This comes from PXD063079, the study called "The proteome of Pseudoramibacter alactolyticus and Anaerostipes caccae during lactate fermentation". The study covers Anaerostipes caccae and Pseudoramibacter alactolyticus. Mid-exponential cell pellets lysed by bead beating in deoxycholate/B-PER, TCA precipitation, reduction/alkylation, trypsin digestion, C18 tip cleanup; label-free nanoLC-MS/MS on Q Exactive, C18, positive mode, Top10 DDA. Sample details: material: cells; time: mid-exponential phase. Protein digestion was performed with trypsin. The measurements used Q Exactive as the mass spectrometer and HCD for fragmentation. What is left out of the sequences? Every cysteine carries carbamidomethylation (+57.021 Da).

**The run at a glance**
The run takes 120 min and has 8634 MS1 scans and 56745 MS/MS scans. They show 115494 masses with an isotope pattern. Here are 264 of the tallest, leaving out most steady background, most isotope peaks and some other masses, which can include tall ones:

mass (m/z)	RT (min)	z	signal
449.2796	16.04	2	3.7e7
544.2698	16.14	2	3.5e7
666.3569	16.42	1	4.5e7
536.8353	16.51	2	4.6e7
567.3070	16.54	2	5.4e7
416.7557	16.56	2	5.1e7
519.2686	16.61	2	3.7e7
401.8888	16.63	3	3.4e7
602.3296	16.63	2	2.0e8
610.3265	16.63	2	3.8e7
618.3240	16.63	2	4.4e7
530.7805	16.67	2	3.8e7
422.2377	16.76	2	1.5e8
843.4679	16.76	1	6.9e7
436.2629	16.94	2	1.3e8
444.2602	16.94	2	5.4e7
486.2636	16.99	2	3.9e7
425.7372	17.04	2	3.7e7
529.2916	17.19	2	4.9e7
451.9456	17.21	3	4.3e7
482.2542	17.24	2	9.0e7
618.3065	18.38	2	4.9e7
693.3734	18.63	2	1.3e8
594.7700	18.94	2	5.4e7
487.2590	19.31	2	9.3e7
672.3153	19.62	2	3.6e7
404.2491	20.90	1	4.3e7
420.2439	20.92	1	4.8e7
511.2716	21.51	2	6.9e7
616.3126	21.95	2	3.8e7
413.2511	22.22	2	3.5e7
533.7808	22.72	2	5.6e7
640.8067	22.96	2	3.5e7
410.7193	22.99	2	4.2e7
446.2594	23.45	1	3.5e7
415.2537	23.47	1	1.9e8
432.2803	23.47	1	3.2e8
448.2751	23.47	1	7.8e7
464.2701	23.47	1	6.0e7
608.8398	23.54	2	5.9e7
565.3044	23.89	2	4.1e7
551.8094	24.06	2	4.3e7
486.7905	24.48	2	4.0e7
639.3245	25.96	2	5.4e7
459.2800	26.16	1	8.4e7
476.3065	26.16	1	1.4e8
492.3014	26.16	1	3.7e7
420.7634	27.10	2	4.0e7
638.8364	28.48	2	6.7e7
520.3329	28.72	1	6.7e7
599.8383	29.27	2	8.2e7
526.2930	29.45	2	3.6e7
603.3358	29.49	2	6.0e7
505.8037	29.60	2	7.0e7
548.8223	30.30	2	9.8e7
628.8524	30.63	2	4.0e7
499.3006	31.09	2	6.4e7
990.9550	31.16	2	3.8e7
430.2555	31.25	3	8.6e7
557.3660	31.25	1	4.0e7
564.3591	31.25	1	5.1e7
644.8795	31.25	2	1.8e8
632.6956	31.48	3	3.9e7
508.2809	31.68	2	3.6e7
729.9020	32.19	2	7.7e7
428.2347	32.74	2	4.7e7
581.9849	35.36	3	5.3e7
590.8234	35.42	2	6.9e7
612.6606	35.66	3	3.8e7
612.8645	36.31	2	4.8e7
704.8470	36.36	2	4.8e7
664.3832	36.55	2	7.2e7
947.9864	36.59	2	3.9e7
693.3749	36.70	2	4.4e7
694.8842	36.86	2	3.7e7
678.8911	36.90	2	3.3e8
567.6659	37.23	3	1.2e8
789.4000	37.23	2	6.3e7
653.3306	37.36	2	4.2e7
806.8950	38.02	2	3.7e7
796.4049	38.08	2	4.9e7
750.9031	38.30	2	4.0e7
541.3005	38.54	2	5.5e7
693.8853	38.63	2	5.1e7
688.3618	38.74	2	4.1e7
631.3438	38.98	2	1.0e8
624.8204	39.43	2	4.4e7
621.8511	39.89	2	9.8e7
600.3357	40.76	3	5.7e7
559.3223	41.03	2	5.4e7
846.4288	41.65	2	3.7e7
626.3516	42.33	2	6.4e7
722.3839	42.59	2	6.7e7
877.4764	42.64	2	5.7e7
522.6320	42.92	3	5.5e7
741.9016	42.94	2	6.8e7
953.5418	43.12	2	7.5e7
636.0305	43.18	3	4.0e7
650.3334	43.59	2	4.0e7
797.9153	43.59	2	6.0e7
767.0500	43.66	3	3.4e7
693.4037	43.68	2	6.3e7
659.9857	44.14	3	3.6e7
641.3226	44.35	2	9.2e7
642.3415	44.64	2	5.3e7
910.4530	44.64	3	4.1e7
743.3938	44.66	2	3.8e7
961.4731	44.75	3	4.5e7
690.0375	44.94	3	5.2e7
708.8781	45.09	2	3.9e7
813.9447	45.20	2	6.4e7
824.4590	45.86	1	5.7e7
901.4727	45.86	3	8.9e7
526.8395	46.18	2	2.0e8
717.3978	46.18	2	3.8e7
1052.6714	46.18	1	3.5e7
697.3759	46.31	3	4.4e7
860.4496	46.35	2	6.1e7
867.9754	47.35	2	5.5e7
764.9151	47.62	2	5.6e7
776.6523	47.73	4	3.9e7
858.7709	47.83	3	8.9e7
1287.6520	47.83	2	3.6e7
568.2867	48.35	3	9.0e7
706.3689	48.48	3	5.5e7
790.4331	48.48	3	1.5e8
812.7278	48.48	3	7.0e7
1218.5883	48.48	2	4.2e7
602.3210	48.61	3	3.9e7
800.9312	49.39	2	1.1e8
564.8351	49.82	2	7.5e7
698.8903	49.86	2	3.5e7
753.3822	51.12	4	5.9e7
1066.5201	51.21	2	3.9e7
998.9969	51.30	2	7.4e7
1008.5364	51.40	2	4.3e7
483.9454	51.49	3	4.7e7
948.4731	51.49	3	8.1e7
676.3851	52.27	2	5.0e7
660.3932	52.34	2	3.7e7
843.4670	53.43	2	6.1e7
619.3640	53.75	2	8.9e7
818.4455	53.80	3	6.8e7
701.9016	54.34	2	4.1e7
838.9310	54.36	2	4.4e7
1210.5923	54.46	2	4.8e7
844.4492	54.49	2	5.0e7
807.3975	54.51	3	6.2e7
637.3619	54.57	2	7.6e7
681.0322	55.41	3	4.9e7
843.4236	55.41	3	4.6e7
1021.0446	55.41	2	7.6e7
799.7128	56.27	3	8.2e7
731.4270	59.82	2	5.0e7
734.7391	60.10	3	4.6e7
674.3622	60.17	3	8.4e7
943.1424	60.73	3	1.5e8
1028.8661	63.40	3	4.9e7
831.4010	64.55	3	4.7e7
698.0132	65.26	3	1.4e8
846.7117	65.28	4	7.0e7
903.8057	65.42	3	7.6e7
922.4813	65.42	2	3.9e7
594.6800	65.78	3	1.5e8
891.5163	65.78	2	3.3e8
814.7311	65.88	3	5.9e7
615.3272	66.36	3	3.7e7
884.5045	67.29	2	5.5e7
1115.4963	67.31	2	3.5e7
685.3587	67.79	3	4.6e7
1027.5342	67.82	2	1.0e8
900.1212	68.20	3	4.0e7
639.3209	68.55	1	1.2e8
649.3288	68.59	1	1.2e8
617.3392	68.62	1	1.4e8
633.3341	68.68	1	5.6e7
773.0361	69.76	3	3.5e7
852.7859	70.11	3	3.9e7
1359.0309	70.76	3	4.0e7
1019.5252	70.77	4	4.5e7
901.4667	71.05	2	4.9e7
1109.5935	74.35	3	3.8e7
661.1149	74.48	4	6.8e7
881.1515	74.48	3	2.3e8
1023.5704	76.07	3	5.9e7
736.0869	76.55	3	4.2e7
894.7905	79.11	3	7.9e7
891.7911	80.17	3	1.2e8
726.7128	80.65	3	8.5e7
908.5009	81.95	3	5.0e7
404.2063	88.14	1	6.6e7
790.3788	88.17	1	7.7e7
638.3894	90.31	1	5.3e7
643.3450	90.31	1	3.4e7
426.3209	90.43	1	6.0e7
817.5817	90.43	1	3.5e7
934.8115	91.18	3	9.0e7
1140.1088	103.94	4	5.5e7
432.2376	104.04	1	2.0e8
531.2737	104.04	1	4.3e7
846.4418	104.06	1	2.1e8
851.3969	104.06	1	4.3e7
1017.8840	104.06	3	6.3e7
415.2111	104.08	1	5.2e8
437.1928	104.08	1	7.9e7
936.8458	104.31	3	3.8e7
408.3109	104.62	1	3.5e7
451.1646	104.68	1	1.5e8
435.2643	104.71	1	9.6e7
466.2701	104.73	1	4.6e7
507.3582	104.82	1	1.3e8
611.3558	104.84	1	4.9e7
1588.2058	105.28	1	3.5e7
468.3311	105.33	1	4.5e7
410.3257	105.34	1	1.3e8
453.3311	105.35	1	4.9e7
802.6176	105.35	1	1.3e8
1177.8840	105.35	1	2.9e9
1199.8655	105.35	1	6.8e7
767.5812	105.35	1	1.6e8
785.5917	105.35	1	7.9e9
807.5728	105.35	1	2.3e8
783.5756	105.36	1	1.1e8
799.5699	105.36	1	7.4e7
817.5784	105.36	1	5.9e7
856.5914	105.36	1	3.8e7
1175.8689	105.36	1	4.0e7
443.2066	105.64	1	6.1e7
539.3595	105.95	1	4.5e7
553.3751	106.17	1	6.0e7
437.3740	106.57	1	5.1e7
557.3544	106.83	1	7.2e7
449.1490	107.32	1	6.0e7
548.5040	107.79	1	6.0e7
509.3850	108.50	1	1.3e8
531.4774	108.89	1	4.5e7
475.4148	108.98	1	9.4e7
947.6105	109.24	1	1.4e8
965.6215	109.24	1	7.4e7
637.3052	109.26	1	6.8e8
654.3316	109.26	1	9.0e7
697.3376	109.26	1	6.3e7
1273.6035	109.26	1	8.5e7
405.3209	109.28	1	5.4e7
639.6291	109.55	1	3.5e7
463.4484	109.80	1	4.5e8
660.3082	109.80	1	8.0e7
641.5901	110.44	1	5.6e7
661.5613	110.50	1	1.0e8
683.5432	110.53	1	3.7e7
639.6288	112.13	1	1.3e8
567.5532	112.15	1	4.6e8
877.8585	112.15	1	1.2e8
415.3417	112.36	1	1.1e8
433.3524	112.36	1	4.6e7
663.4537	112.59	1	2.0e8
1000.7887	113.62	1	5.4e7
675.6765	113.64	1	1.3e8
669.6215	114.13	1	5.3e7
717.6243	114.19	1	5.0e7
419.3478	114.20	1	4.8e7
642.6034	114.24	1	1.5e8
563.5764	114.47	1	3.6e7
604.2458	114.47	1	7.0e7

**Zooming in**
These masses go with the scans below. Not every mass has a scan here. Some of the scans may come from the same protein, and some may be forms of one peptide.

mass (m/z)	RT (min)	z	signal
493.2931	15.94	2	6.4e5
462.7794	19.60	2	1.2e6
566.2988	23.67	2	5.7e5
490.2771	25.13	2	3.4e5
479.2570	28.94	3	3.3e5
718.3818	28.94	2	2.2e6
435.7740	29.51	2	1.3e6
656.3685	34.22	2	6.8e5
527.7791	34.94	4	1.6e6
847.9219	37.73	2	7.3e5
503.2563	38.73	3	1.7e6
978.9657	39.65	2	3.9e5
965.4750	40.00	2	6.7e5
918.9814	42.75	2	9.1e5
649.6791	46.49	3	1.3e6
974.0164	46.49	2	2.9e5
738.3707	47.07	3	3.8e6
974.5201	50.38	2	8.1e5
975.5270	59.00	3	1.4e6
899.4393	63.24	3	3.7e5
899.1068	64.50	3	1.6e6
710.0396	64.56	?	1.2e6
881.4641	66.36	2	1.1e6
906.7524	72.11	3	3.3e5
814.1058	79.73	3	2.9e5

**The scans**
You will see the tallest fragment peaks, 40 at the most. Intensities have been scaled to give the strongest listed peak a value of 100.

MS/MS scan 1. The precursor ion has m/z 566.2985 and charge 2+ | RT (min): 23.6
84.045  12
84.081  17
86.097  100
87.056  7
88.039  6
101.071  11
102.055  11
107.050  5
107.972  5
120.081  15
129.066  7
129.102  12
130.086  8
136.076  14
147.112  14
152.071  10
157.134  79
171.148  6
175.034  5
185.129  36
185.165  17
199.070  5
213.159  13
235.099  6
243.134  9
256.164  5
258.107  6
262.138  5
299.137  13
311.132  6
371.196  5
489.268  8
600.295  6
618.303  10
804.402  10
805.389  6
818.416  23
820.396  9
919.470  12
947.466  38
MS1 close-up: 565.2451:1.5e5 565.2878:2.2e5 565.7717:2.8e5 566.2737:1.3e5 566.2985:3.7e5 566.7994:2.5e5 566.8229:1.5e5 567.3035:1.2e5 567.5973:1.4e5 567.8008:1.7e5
Candidate: ALESLEQVDK
ID confidence: 99%
Next best: none
Source protein: P-type Cu(+) transporter (HMP0721_0517, E6MES4)
Fragment annotation:
84.045: immonium E-H2O
84.081: immonium K-NH3
86.097: immonium L/I
88.039: immonium D
101.071: immonium Q
102.055: immonium E
129.102: y1-H2O
130.086: y1-NH3
147.112: y1
157.134: a2
185.129: b2
243.134: int. LE
258.107: int. EQ
262.138: y2
489.268: y4
600.295: y5-H2O
618.303: y5
818.416: y7
947.466: y8

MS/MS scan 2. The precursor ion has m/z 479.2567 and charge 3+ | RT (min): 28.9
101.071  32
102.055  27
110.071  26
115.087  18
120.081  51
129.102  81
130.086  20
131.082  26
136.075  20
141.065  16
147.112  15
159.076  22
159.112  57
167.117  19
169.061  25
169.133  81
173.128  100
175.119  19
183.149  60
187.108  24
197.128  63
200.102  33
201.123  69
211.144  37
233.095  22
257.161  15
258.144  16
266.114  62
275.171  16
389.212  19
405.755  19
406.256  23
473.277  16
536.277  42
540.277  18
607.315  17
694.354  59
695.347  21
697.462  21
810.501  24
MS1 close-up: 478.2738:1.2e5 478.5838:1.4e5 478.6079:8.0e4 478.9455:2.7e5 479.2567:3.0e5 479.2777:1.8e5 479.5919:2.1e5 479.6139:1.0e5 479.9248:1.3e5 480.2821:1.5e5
Candidate: TVAQASALSAFNQK
ID confidence: 99%
Next best: none
Source protein: Adenylate kinase (adk, E6MHK5)
Fragment annotation:
101.071: immonium Q
120.081: immonium F
129.102: y1-H2O
130.086: y1-NH3
147.112: y1
173.128: a2
201.123: b2
257.161: y2-H2O
258.144: y2-NH3
275.171: y2
389.212: y3
536.277: y4
540.277: b6-H2O
607.315: y5
694.354: y6

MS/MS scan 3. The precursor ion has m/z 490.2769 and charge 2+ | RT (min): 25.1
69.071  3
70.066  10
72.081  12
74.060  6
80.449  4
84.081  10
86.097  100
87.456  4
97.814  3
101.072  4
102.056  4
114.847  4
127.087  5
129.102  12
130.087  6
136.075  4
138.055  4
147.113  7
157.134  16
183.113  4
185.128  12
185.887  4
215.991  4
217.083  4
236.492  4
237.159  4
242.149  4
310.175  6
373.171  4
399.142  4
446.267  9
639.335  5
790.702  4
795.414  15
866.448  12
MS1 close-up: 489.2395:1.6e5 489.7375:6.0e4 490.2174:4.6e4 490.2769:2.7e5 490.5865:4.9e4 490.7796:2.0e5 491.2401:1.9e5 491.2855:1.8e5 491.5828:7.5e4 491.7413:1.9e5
Candidate: IAGVSEIYK
ID confidence: 99%
Next best: none
Source protein: Histidinol dehydrogenase (hisD, E6MGI4)
Fragment annotation:
72.081: immonium V
84.081: immonium K-NH3
86.097: immonium L/I
102.056: immonium E
129.102: y1-H2O
130.087: y1-NH3
136.075: immonium Y
147.113: y1
157.134: a2
185.128: b2
217.083: int. SE
242.149: b3
310.175: y2
373.171: int. GVSE
639.335: y5
795.414: y7
866.448: y8

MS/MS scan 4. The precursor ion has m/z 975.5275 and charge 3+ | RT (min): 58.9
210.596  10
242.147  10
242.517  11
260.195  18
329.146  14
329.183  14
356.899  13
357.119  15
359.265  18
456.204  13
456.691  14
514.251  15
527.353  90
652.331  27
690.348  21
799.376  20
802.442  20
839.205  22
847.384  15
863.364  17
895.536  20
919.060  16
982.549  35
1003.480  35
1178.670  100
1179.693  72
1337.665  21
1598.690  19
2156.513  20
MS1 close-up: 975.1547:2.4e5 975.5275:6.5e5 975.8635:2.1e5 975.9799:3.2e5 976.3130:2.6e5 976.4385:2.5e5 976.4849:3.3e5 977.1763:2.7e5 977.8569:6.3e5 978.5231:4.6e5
Candidate: FTAEQLAQNPAFTVNLPVSGPVDPAVIK picked at isotope +1
ID confidence: 90%
Next best: none
Source protein: Flavin reductase like domain-containing protein (HMP0721_0108, E6MDM6)
Fragment annotation:
242.147: int. QL
260.195: y2
329.146: int. AEQ
359.265: y3
527.353: y5
690.348: b6
895.536: y9
982.549: y10
1003.480: b9
1178.670: y12

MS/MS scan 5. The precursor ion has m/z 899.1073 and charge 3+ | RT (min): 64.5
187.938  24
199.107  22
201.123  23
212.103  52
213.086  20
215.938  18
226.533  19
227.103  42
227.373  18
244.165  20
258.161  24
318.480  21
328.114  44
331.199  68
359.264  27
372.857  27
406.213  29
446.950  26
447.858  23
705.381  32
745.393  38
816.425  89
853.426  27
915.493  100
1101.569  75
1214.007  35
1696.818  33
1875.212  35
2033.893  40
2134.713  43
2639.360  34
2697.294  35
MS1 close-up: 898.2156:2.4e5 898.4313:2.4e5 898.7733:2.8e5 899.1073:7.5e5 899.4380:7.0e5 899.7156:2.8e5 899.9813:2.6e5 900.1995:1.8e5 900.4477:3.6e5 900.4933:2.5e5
Candidate: KVPDDISVCGFNNFWVAEWVSPK picked at isotope +1
ID confidence: 85%
Next best: none
Source protein: Transcriptional regulator, LacI family (HMP0721_0560, E6MEX7)
Fragment annotation:
244.165: y2
328.114: int. PDD
331.199: y3
745.393: y6
816.425: y7
915.493: y8
1101.569: y9

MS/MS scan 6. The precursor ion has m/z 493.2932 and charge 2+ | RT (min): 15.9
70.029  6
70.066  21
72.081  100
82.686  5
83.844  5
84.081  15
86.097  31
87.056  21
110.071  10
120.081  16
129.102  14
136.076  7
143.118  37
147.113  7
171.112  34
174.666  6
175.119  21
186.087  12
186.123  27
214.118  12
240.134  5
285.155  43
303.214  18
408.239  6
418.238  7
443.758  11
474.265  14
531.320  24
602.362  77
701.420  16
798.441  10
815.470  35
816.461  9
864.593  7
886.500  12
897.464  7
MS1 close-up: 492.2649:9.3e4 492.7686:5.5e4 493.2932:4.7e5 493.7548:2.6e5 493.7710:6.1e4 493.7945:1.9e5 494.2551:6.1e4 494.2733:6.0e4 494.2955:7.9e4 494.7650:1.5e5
Candidate: VANVAIDRK
ID confidence: 99%
Next best: none
Source protein: Large ribosomal subunit protein bL20 (rplT, E6MF00)
Fragment annotation:
72.081: immonium V
84.081: immonium K-NH3
86.097: immonium L/I
87.056: immonium N
129.102: y1-H2O
143.118: a2
147.113: y1
171.112: b2
186.087: int. AN
186.123: int. NV-CO
214.118: int. NV
285.155: b3
303.214: y2
408.239: y7++
418.238: y3
443.758: y8++
531.320: y4
602.362: y5
701.420: y6
798.441: y7-NH3
815.470: y7
886.500: y8

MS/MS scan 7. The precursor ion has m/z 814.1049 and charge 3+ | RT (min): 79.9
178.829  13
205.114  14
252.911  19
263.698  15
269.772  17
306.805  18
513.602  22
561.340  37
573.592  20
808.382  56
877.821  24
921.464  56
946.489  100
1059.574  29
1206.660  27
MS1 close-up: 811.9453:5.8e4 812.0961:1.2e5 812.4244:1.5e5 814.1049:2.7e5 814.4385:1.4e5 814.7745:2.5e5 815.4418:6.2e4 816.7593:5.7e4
Candidate: LGGDEAPPAIISIFLGDQLDSALK
ID confidence: 60%
Next best: none
Source protein: Glutamate--ammonia ligase, catalytic domain protein (glnA, E6MJU5), if the peptide is right
Fragment annotation:
808.382: b9
921.464: b10
946.489: y9
1059.574: y10
1206.660: y11

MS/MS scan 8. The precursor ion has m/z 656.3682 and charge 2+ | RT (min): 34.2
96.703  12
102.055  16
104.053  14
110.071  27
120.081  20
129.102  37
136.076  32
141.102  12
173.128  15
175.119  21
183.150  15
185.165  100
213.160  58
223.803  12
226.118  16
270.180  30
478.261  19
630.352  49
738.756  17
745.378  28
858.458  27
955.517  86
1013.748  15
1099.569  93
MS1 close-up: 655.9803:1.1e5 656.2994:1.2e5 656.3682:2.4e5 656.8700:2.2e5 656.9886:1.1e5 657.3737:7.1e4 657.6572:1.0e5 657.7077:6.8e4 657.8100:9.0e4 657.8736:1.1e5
Candidate: LVGSPLDGDVIAR
ID confidence: 99%
Next best: none
Source protein: Glycerol-3-phosphate dehydrogenase (HMP0721_0322, E6ME89)
Fragment annotation:
175.119: y1
185.165: a2
213.160: b2
270.180: b3
478.261: y9++
630.352: y6
745.378: y7
858.458: y8
955.517: y9
1099.569: y11

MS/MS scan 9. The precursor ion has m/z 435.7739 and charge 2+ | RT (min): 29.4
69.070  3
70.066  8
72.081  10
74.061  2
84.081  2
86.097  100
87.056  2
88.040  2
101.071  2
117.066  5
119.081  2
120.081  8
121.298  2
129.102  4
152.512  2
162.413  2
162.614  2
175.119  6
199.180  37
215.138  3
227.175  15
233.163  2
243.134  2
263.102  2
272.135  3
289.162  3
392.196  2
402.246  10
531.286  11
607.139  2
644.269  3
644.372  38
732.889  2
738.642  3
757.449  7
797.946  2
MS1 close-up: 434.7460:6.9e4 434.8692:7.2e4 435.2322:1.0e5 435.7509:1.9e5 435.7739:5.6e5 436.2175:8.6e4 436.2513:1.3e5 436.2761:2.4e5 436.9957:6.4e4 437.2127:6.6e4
Candidate: ILLEINR
ID confidence: 99%
Next best: none
Source protein: Cell division ATP-binding protein FtsE (ftsE, E6MFN2)
Fragment annotation:
86.097: immonium L/I
87.056: immonium N
175.119: y1
199.180: a2
215.138: int. LE-CO
227.175: b2
243.134: int. LE
272.135: y2-NH3
289.162: y2
402.246: y3
531.286: y4
644.372: y5
757.449: y6

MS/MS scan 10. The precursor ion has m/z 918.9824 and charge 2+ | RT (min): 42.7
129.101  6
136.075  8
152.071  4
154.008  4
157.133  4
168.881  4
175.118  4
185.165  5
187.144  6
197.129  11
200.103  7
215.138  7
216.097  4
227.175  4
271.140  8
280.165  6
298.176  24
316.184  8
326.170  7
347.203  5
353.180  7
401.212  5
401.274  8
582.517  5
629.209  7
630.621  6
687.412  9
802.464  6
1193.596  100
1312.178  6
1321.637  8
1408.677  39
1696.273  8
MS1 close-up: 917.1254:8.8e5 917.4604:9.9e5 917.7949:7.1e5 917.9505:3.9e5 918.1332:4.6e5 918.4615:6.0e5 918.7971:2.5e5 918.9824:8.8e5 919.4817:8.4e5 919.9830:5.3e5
Candidate: ITTISQPMYDIGAVATR
ID confidence: 99%
Next best: none
Source protein: Transcriptional regulator, LacI family (HMP0721_0560, E6MEX7)
Fragment annotation:
136.075: immonium Y
175.118: y1
187.144: a2
197.129: b2-H2O
215.138: b2
216.097: int. SQ
298.176: b3-H2O
316.184: b3
347.203: y3
687.412: y7
1193.596: y11
1321.637: y12
1408.677: y13

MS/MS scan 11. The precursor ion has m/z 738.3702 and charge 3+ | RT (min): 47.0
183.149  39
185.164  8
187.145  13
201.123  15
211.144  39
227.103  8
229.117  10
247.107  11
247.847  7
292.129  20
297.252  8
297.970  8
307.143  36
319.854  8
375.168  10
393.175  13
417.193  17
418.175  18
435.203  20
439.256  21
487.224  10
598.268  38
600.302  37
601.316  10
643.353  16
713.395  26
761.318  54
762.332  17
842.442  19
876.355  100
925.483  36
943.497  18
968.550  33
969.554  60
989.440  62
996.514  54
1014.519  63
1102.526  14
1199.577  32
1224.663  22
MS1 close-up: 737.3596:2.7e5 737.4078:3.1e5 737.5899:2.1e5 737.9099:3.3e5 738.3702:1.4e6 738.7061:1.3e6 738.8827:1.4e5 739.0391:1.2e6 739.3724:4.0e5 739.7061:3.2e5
Candidate: LSVYHLETAPLIDYYQCK
ID confidence: 99%
Next best: none
Source protein: Adenylate kinase (adk, E6MHK5)
Fragment annotation:
183.149: int. PL-CO
201.123: b2
211.144: int. PL
229.117: int. ID
292.129: int. YQ
307.143: y2
417.193: y3-H2O
418.175: y3-NH3
435.203: y3
439.256: int. PLID
598.268: y4
713.395: b6
842.442: b7
876.355: y6
925.483: b8-H2O
943.497: b8
989.440: y7
996.514: b9-H2O
1014.519: b9
1102.526: y8
1199.577: y9
1224.663: b11

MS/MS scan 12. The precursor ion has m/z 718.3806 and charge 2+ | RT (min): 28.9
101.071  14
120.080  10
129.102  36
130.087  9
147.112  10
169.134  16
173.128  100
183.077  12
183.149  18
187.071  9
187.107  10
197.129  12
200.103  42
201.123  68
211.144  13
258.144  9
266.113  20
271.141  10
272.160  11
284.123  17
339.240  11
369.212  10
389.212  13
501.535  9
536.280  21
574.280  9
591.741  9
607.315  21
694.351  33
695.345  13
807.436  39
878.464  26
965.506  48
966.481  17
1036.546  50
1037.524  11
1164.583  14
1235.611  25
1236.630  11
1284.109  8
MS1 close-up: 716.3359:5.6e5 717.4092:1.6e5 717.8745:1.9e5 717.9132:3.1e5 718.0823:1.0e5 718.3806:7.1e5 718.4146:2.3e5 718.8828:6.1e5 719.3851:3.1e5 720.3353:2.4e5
Same neutral mass as scan 2, in a different charge state and at about the same time. Recurring here: that scan's b2, y1, y3, y4, y5 and y6.
Candidate: TVAQASALSAFNQK
ID confidence: 99%
Next best: none
Source protein: Adenylate kinase (adk, E6MHK5)
Fragment annotation:
101.071: immonium Q
120.080: immonium F
129.102: y1-H2O
130.087: y1-NH3
147.112: y1
173.128: a2
200.103: int. AQ
201.123: b2
258.144: y2-NH3
271.141: int. AQA
272.160: b3
389.212: y3
536.280: y4
574.280: y11-NH3++
607.315: y5
694.351: y6
807.436: y7
878.464: y8
965.506: y9
1036.546: y10
1164.583: y11

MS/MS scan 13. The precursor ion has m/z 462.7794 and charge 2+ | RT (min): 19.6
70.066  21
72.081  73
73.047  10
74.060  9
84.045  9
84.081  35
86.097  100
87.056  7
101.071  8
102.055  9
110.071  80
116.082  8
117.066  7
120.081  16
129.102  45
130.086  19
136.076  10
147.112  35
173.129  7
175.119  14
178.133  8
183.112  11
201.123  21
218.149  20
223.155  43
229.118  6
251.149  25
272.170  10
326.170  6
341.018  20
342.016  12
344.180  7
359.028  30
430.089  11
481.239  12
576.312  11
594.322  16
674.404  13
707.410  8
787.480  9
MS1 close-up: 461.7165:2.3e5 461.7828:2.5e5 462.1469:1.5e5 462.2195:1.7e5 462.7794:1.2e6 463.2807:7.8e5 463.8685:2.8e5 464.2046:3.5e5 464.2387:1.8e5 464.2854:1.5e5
Candidate: HIETLLAK
ID confidence: 99%
Next best: none
Source protein: Chaperone protein ClpB (clpB, E6MFS1)
Fragment annotation:
74.060: immonium T
84.045: immonium E-H2O
84.081: immonium K-NH3
86.097: immonium L/I
102.055: immonium E
110.071: immonium H
129.102: y1-H2O
130.086: y1-NH3
147.112: y1
201.123: y2-NH3
218.149: y2
223.155: a2
251.149: b2
326.170: int. IET-H2O
344.180: int. IET
481.239: b4
576.312: b5-H2O
594.322: b5
674.404: y6
707.410: b6

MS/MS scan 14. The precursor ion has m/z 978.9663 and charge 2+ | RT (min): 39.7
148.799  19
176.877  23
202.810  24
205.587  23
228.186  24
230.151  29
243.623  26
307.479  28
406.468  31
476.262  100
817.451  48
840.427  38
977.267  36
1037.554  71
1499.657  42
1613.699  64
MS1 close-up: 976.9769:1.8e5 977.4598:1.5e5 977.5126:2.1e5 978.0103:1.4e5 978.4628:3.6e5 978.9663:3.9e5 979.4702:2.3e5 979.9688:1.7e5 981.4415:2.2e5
Candidate: ITKDDCADGYLLDGFPR picked at isotope +1
ID confidence: 90%
Next best: none
Source protein: Adenylate kinase (adk, E6MHK5)
Fragment annotation:
230.151: int. TK
476.262: y4
817.451: y7
1037.554: y9
1613.699: y14

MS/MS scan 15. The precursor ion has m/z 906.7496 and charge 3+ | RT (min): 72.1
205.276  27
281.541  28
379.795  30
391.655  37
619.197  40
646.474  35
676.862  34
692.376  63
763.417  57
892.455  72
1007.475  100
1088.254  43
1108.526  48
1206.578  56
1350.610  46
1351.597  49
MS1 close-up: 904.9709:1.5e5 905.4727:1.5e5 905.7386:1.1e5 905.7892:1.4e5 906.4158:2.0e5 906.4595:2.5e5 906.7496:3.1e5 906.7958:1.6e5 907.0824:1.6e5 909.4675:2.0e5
Candidate: SAVDHFGFVFVCDDLDEAFELAGR picked at isotope +2
ID confidence: 90%
Next best: none
Source protein: Histidinol dehydrogenase (hisD, E6MGI4)
Fragment annotation:
692.376: y6
763.417: y7
892.455: y8
1007.475: y9
1206.578: b11
1350.610: y12

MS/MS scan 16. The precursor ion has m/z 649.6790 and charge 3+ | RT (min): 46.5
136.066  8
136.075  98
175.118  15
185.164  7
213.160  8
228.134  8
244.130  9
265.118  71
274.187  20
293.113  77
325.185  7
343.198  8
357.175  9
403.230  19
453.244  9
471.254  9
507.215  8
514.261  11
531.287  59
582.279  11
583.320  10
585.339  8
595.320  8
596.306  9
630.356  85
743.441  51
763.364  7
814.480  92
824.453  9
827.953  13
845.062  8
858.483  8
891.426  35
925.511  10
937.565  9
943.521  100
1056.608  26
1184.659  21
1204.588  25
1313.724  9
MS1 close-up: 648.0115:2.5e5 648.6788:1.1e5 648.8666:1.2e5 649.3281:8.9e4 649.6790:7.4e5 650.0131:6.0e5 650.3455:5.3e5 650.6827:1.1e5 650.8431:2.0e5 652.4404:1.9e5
Candidate: YEVDKQQIEAIVQEVR
ID confidence: 99%
Next best: none
Source protein: Chaperone protein ClpB (clpB, E6MFS1)
Fragment annotation:
136.075: immonium Y
175.118: y1
185.164: int. IV-CO
213.160: int. IV
228.134: int. VQ
244.130: int. DK
265.118: a2
274.187: y2
293.113: b2
343.198: int. VDK
357.175: int. VQE
403.230: y3
471.254: int. VDKQ
507.215: b4
514.261: y4-NH3
531.287: y4
595.320: y15+++
630.356: y5
743.441: y6
763.364: b6
814.480: y7
827.953: y14++
891.426: b7
925.511: y8-H2O
943.521: y8
1056.608: y9
1184.659: y10
1204.588: b10

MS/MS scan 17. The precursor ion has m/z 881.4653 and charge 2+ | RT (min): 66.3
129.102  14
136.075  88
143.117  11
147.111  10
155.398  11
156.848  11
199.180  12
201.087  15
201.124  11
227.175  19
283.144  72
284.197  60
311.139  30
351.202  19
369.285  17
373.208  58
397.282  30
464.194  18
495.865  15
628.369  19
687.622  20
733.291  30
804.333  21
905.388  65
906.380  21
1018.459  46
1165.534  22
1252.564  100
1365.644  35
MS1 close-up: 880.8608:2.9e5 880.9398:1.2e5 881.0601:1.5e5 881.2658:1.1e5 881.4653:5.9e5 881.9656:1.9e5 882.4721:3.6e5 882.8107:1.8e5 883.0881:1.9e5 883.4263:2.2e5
Candidate: LLGLISFLTAGPDECR
ID confidence: 99%
Next best: none
Source protein: Ribosome-binding ATPase YchF (ychF, E6MF12)
Fragment annotation:
199.180: a2
201.124: int. IS
227.175: b2
284.197: b3
369.285: a4
397.282: b4
464.194: y3
733.291: y6
804.333: y7
905.388: y8
1018.459: y9
1165.534: y10
1252.564: y11
1365.644: y12

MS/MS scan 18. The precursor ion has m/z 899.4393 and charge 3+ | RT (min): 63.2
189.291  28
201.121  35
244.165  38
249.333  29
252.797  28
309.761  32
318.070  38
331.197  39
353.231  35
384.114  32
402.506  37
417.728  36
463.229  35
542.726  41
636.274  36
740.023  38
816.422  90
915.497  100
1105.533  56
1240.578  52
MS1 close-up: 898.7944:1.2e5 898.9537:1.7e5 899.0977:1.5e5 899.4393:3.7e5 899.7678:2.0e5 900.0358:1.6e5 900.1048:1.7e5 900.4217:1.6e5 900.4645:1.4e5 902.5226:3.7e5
Candidate: KVPDDISVCGFNNFWVAEWVSPK picked at isotope +2
ID confidence: 40%
Next best: KVPDDISVCGFNN[+0.9840]FWVAEWVSPK picked at isotope +1 (10%); KVPDDISVCGFN[+0.9840]NFWVAEWVSPK picked at isotope +1 (10%)
Source protein: Transcriptional regulator, LacI family (HMP0721_0560, E6MEX7), if the peptide is right
Fragment annotation for the leading candidate:
244.165: y2
331.197: y3
816.422: y7
915.497: y8

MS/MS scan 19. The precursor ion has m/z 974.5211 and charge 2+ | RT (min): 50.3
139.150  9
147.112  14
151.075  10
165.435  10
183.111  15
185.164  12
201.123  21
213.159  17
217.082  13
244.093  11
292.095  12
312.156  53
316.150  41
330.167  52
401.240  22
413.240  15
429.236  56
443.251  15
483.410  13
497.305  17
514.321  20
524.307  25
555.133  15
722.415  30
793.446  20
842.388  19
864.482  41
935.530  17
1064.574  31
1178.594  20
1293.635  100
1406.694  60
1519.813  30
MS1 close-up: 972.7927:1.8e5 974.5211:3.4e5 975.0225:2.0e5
Candidate: LSEVLIDNEAAAYDLAIK
ID confidence: 99%
Next best: none
Source protein: Transcriptional regulator, LacI family (HMP0721_0560, E6MEX7)
Fragment annotation:
147.112: y1
183.111: b2-H2O
185.164: int. VL-CO
201.123: b2
213.159: int. VL
217.082: int. SE
244.093: int. NE
312.156: b3-H2O
316.150: int. SEV
330.167: b3
401.240: a4
413.240: int. DLAI
429.236: b4
524.307: b5-H2O
722.415: y6
793.446: y7
864.482: y8
935.530: y9
1064.574: y10
1178.594: y11
1293.635: y12
1406.694: y13
1519.813: y14

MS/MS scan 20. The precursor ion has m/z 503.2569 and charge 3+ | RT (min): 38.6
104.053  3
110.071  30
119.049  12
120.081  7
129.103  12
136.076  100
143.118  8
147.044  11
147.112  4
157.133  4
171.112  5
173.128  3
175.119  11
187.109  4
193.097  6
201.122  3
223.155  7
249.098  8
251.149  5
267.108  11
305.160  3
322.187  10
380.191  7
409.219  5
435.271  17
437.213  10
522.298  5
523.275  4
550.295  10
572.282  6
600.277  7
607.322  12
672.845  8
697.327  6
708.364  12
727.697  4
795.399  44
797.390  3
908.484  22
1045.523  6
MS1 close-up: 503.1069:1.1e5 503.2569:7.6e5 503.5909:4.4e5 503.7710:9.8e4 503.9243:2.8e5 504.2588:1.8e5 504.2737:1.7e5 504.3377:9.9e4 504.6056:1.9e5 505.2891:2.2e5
Candidate: YGIEHISTGDLFR
ID confidence: 99%
Next best: none
Source protein: Adenylate kinase (adk, E6MHK5)
Fragment annotation:
110.071: immonium H
120.081: immonium F
136.076: immonium Y
143.118: int. GI-CO
171.112: int. GI
173.128: int. IS-CO
175.119: y1
193.097: a2
201.122: int. IS
223.155: int. HI-CO
249.098: int. EH-H2O
251.149: int. HI
267.108: int. EH
305.160: y2-NH3
322.187: y2
380.191: int. IEH
435.271: y3
437.213: int. GIEH
523.275: y9++
550.295: y4
572.282: a5
600.277: b5
607.322: y5
672.845: y12++
708.364: y6
795.399: y7
908.484: y8

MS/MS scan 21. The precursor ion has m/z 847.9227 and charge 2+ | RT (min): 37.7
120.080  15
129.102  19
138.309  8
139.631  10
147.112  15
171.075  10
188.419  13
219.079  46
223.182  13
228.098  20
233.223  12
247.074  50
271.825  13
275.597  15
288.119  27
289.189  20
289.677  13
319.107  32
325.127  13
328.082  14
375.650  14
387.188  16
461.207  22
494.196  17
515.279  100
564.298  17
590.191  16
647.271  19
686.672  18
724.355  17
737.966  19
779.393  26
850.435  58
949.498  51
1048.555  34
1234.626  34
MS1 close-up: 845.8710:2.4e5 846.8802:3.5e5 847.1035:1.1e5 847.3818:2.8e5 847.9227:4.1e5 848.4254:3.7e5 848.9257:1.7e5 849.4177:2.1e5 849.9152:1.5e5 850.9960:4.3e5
Candidate: DMLTGEVVATYPEAAK
ID confidence: 99%
Next best: none
Source protein: Hydrid cluster protein-associated redox disulfide domain protein (HMP0721_0114, E6MDN2)
Fragment annotation:
129.102: y1-H2O
147.112: y1
219.079: a2
247.074: b2
288.119: int. TGE
289.189: y3
387.188: int. TGEV
461.207: b4
515.279: y5
647.271: b6
779.393: y7
850.435: y8
949.498: y9
1048.555: y10
1234.626: y12

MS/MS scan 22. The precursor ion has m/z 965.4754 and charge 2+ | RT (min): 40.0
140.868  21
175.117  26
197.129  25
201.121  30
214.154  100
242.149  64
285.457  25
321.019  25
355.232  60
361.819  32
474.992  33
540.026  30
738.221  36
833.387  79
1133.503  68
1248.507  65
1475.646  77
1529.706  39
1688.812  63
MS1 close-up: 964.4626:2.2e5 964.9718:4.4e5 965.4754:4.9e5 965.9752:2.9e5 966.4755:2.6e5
Candidate: QILVNIDGDQPMDDVTR picked at isotope +1
ID confidence: 90%
Next best: none
Source protein: Adenylate kinase (adk, E6MHK5)
Fragment annotation:
175.117: y1
201.121: int. VT
214.154: a2
242.149: b2
355.232: b3
833.387: y7
1133.503: y10
1248.507: y11
1475.646: y13

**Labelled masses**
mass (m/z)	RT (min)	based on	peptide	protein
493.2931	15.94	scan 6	VANVAIDRK	rplT
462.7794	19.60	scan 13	HIETLLAK	clpB
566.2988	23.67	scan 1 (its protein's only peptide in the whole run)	ALESLEQVDK	P-type Cu(+) transporter (E6MES4) (rests on one peptide)
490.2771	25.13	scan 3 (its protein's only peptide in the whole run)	IAGVSEIYK	hisD (rests on one peptide)
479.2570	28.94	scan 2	TVAQASALSAFNQK	adk
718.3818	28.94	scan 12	TVAQASALSAFNQK	adk
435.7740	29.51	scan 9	ILLEINR	ftsE
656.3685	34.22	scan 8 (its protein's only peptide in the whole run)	LVGSPLDGDVIAR	Glycerol-3-phosphate dehydrogenase (E6ME89) (rests on one peptide)
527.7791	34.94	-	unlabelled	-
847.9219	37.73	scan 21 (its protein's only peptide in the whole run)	DMLTGEVVATYPEAAK	Hydrid cluster protein-associated redox disulfide domain protein (E6MDN2) (rests on one peptide)
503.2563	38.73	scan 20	YGIEHISTGDLFR	adk
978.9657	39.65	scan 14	ITKDDCADGYLLDGFPR picked at isotope +1	adk
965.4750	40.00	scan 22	QILVNIDGDQPMDDVTR picked at isotope +1	adk
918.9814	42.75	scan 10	ITTISQPMYDIGAVATR	Transcriptional regulator, LacI family (E6MEX7)
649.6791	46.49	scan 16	YEVDKQQIEAIVQEVR	clpB
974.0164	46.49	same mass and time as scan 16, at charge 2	YEVDKQQIEAIVQEVR	clpB
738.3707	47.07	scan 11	LSVYHLETAPLIDYYQCK	adk
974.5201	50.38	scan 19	LSEVLIDNEAAAYDLAIK	Transcriptional regulator, LacI family (E6MEX7)
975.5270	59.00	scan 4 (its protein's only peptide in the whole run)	FTAEQLAQNPAFTVNLPVSGPVDPAVIK picked at isotope +1	Flavin reductase like domain-containing protein (E6MDM6) (rests on one peptide)
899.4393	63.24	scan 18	KVPDDISVCGFNNFWVAEWVSPK picked at isotope +2 (only a guess)	Transcriptional regulator, LacI family (E6MEX7), if the peptide is right
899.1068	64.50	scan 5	KVPDDISVCGFNNFWVAEWVSPK picked at isotope +1	Transcriptional regulator, LacI family (E6MEX7)
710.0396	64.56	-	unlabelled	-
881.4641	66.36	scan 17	LLGLISFLTAGPDECR	ychF
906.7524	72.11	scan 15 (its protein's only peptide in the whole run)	SAVDHFGFVFVCDDLDEAFELAGR picked at isotope +2	hisD (rests on one peptide)
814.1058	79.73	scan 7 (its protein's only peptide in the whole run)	LGGDEAPPAIISIFLGDQLDSALK (uncertain)	glnA, if the peptide is right (rests on one peptide)

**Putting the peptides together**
- Scans 2, 11, 12, 14, 20 and 22: 5 peptides of Adenylate kinase (adk, E6MHK5). These scans cover residues 32-44, 80-110 and 180-214 of its 224 residues.
- Scans 3 and 15: 2 peptides of Histidinol dehydrogenase (hisD, E6MGI4). These scans cover residues 174-182 and 297-320 of its 429 residues.
- Scans 5, 10 and 19: 3 peptides of Transcriptional regulator, LacI family (HMP0721_0560, E6MEX7). These scans cover residues 154-171 and 264-303 of its 337 residues. Scan 18 may belong here too.
- Scans 13 and 16: 2 peptides of Chaperone protein ClpB (clpB, E6MFS1). These scans cover residues 134-149 and 834-841 of its 866 residues.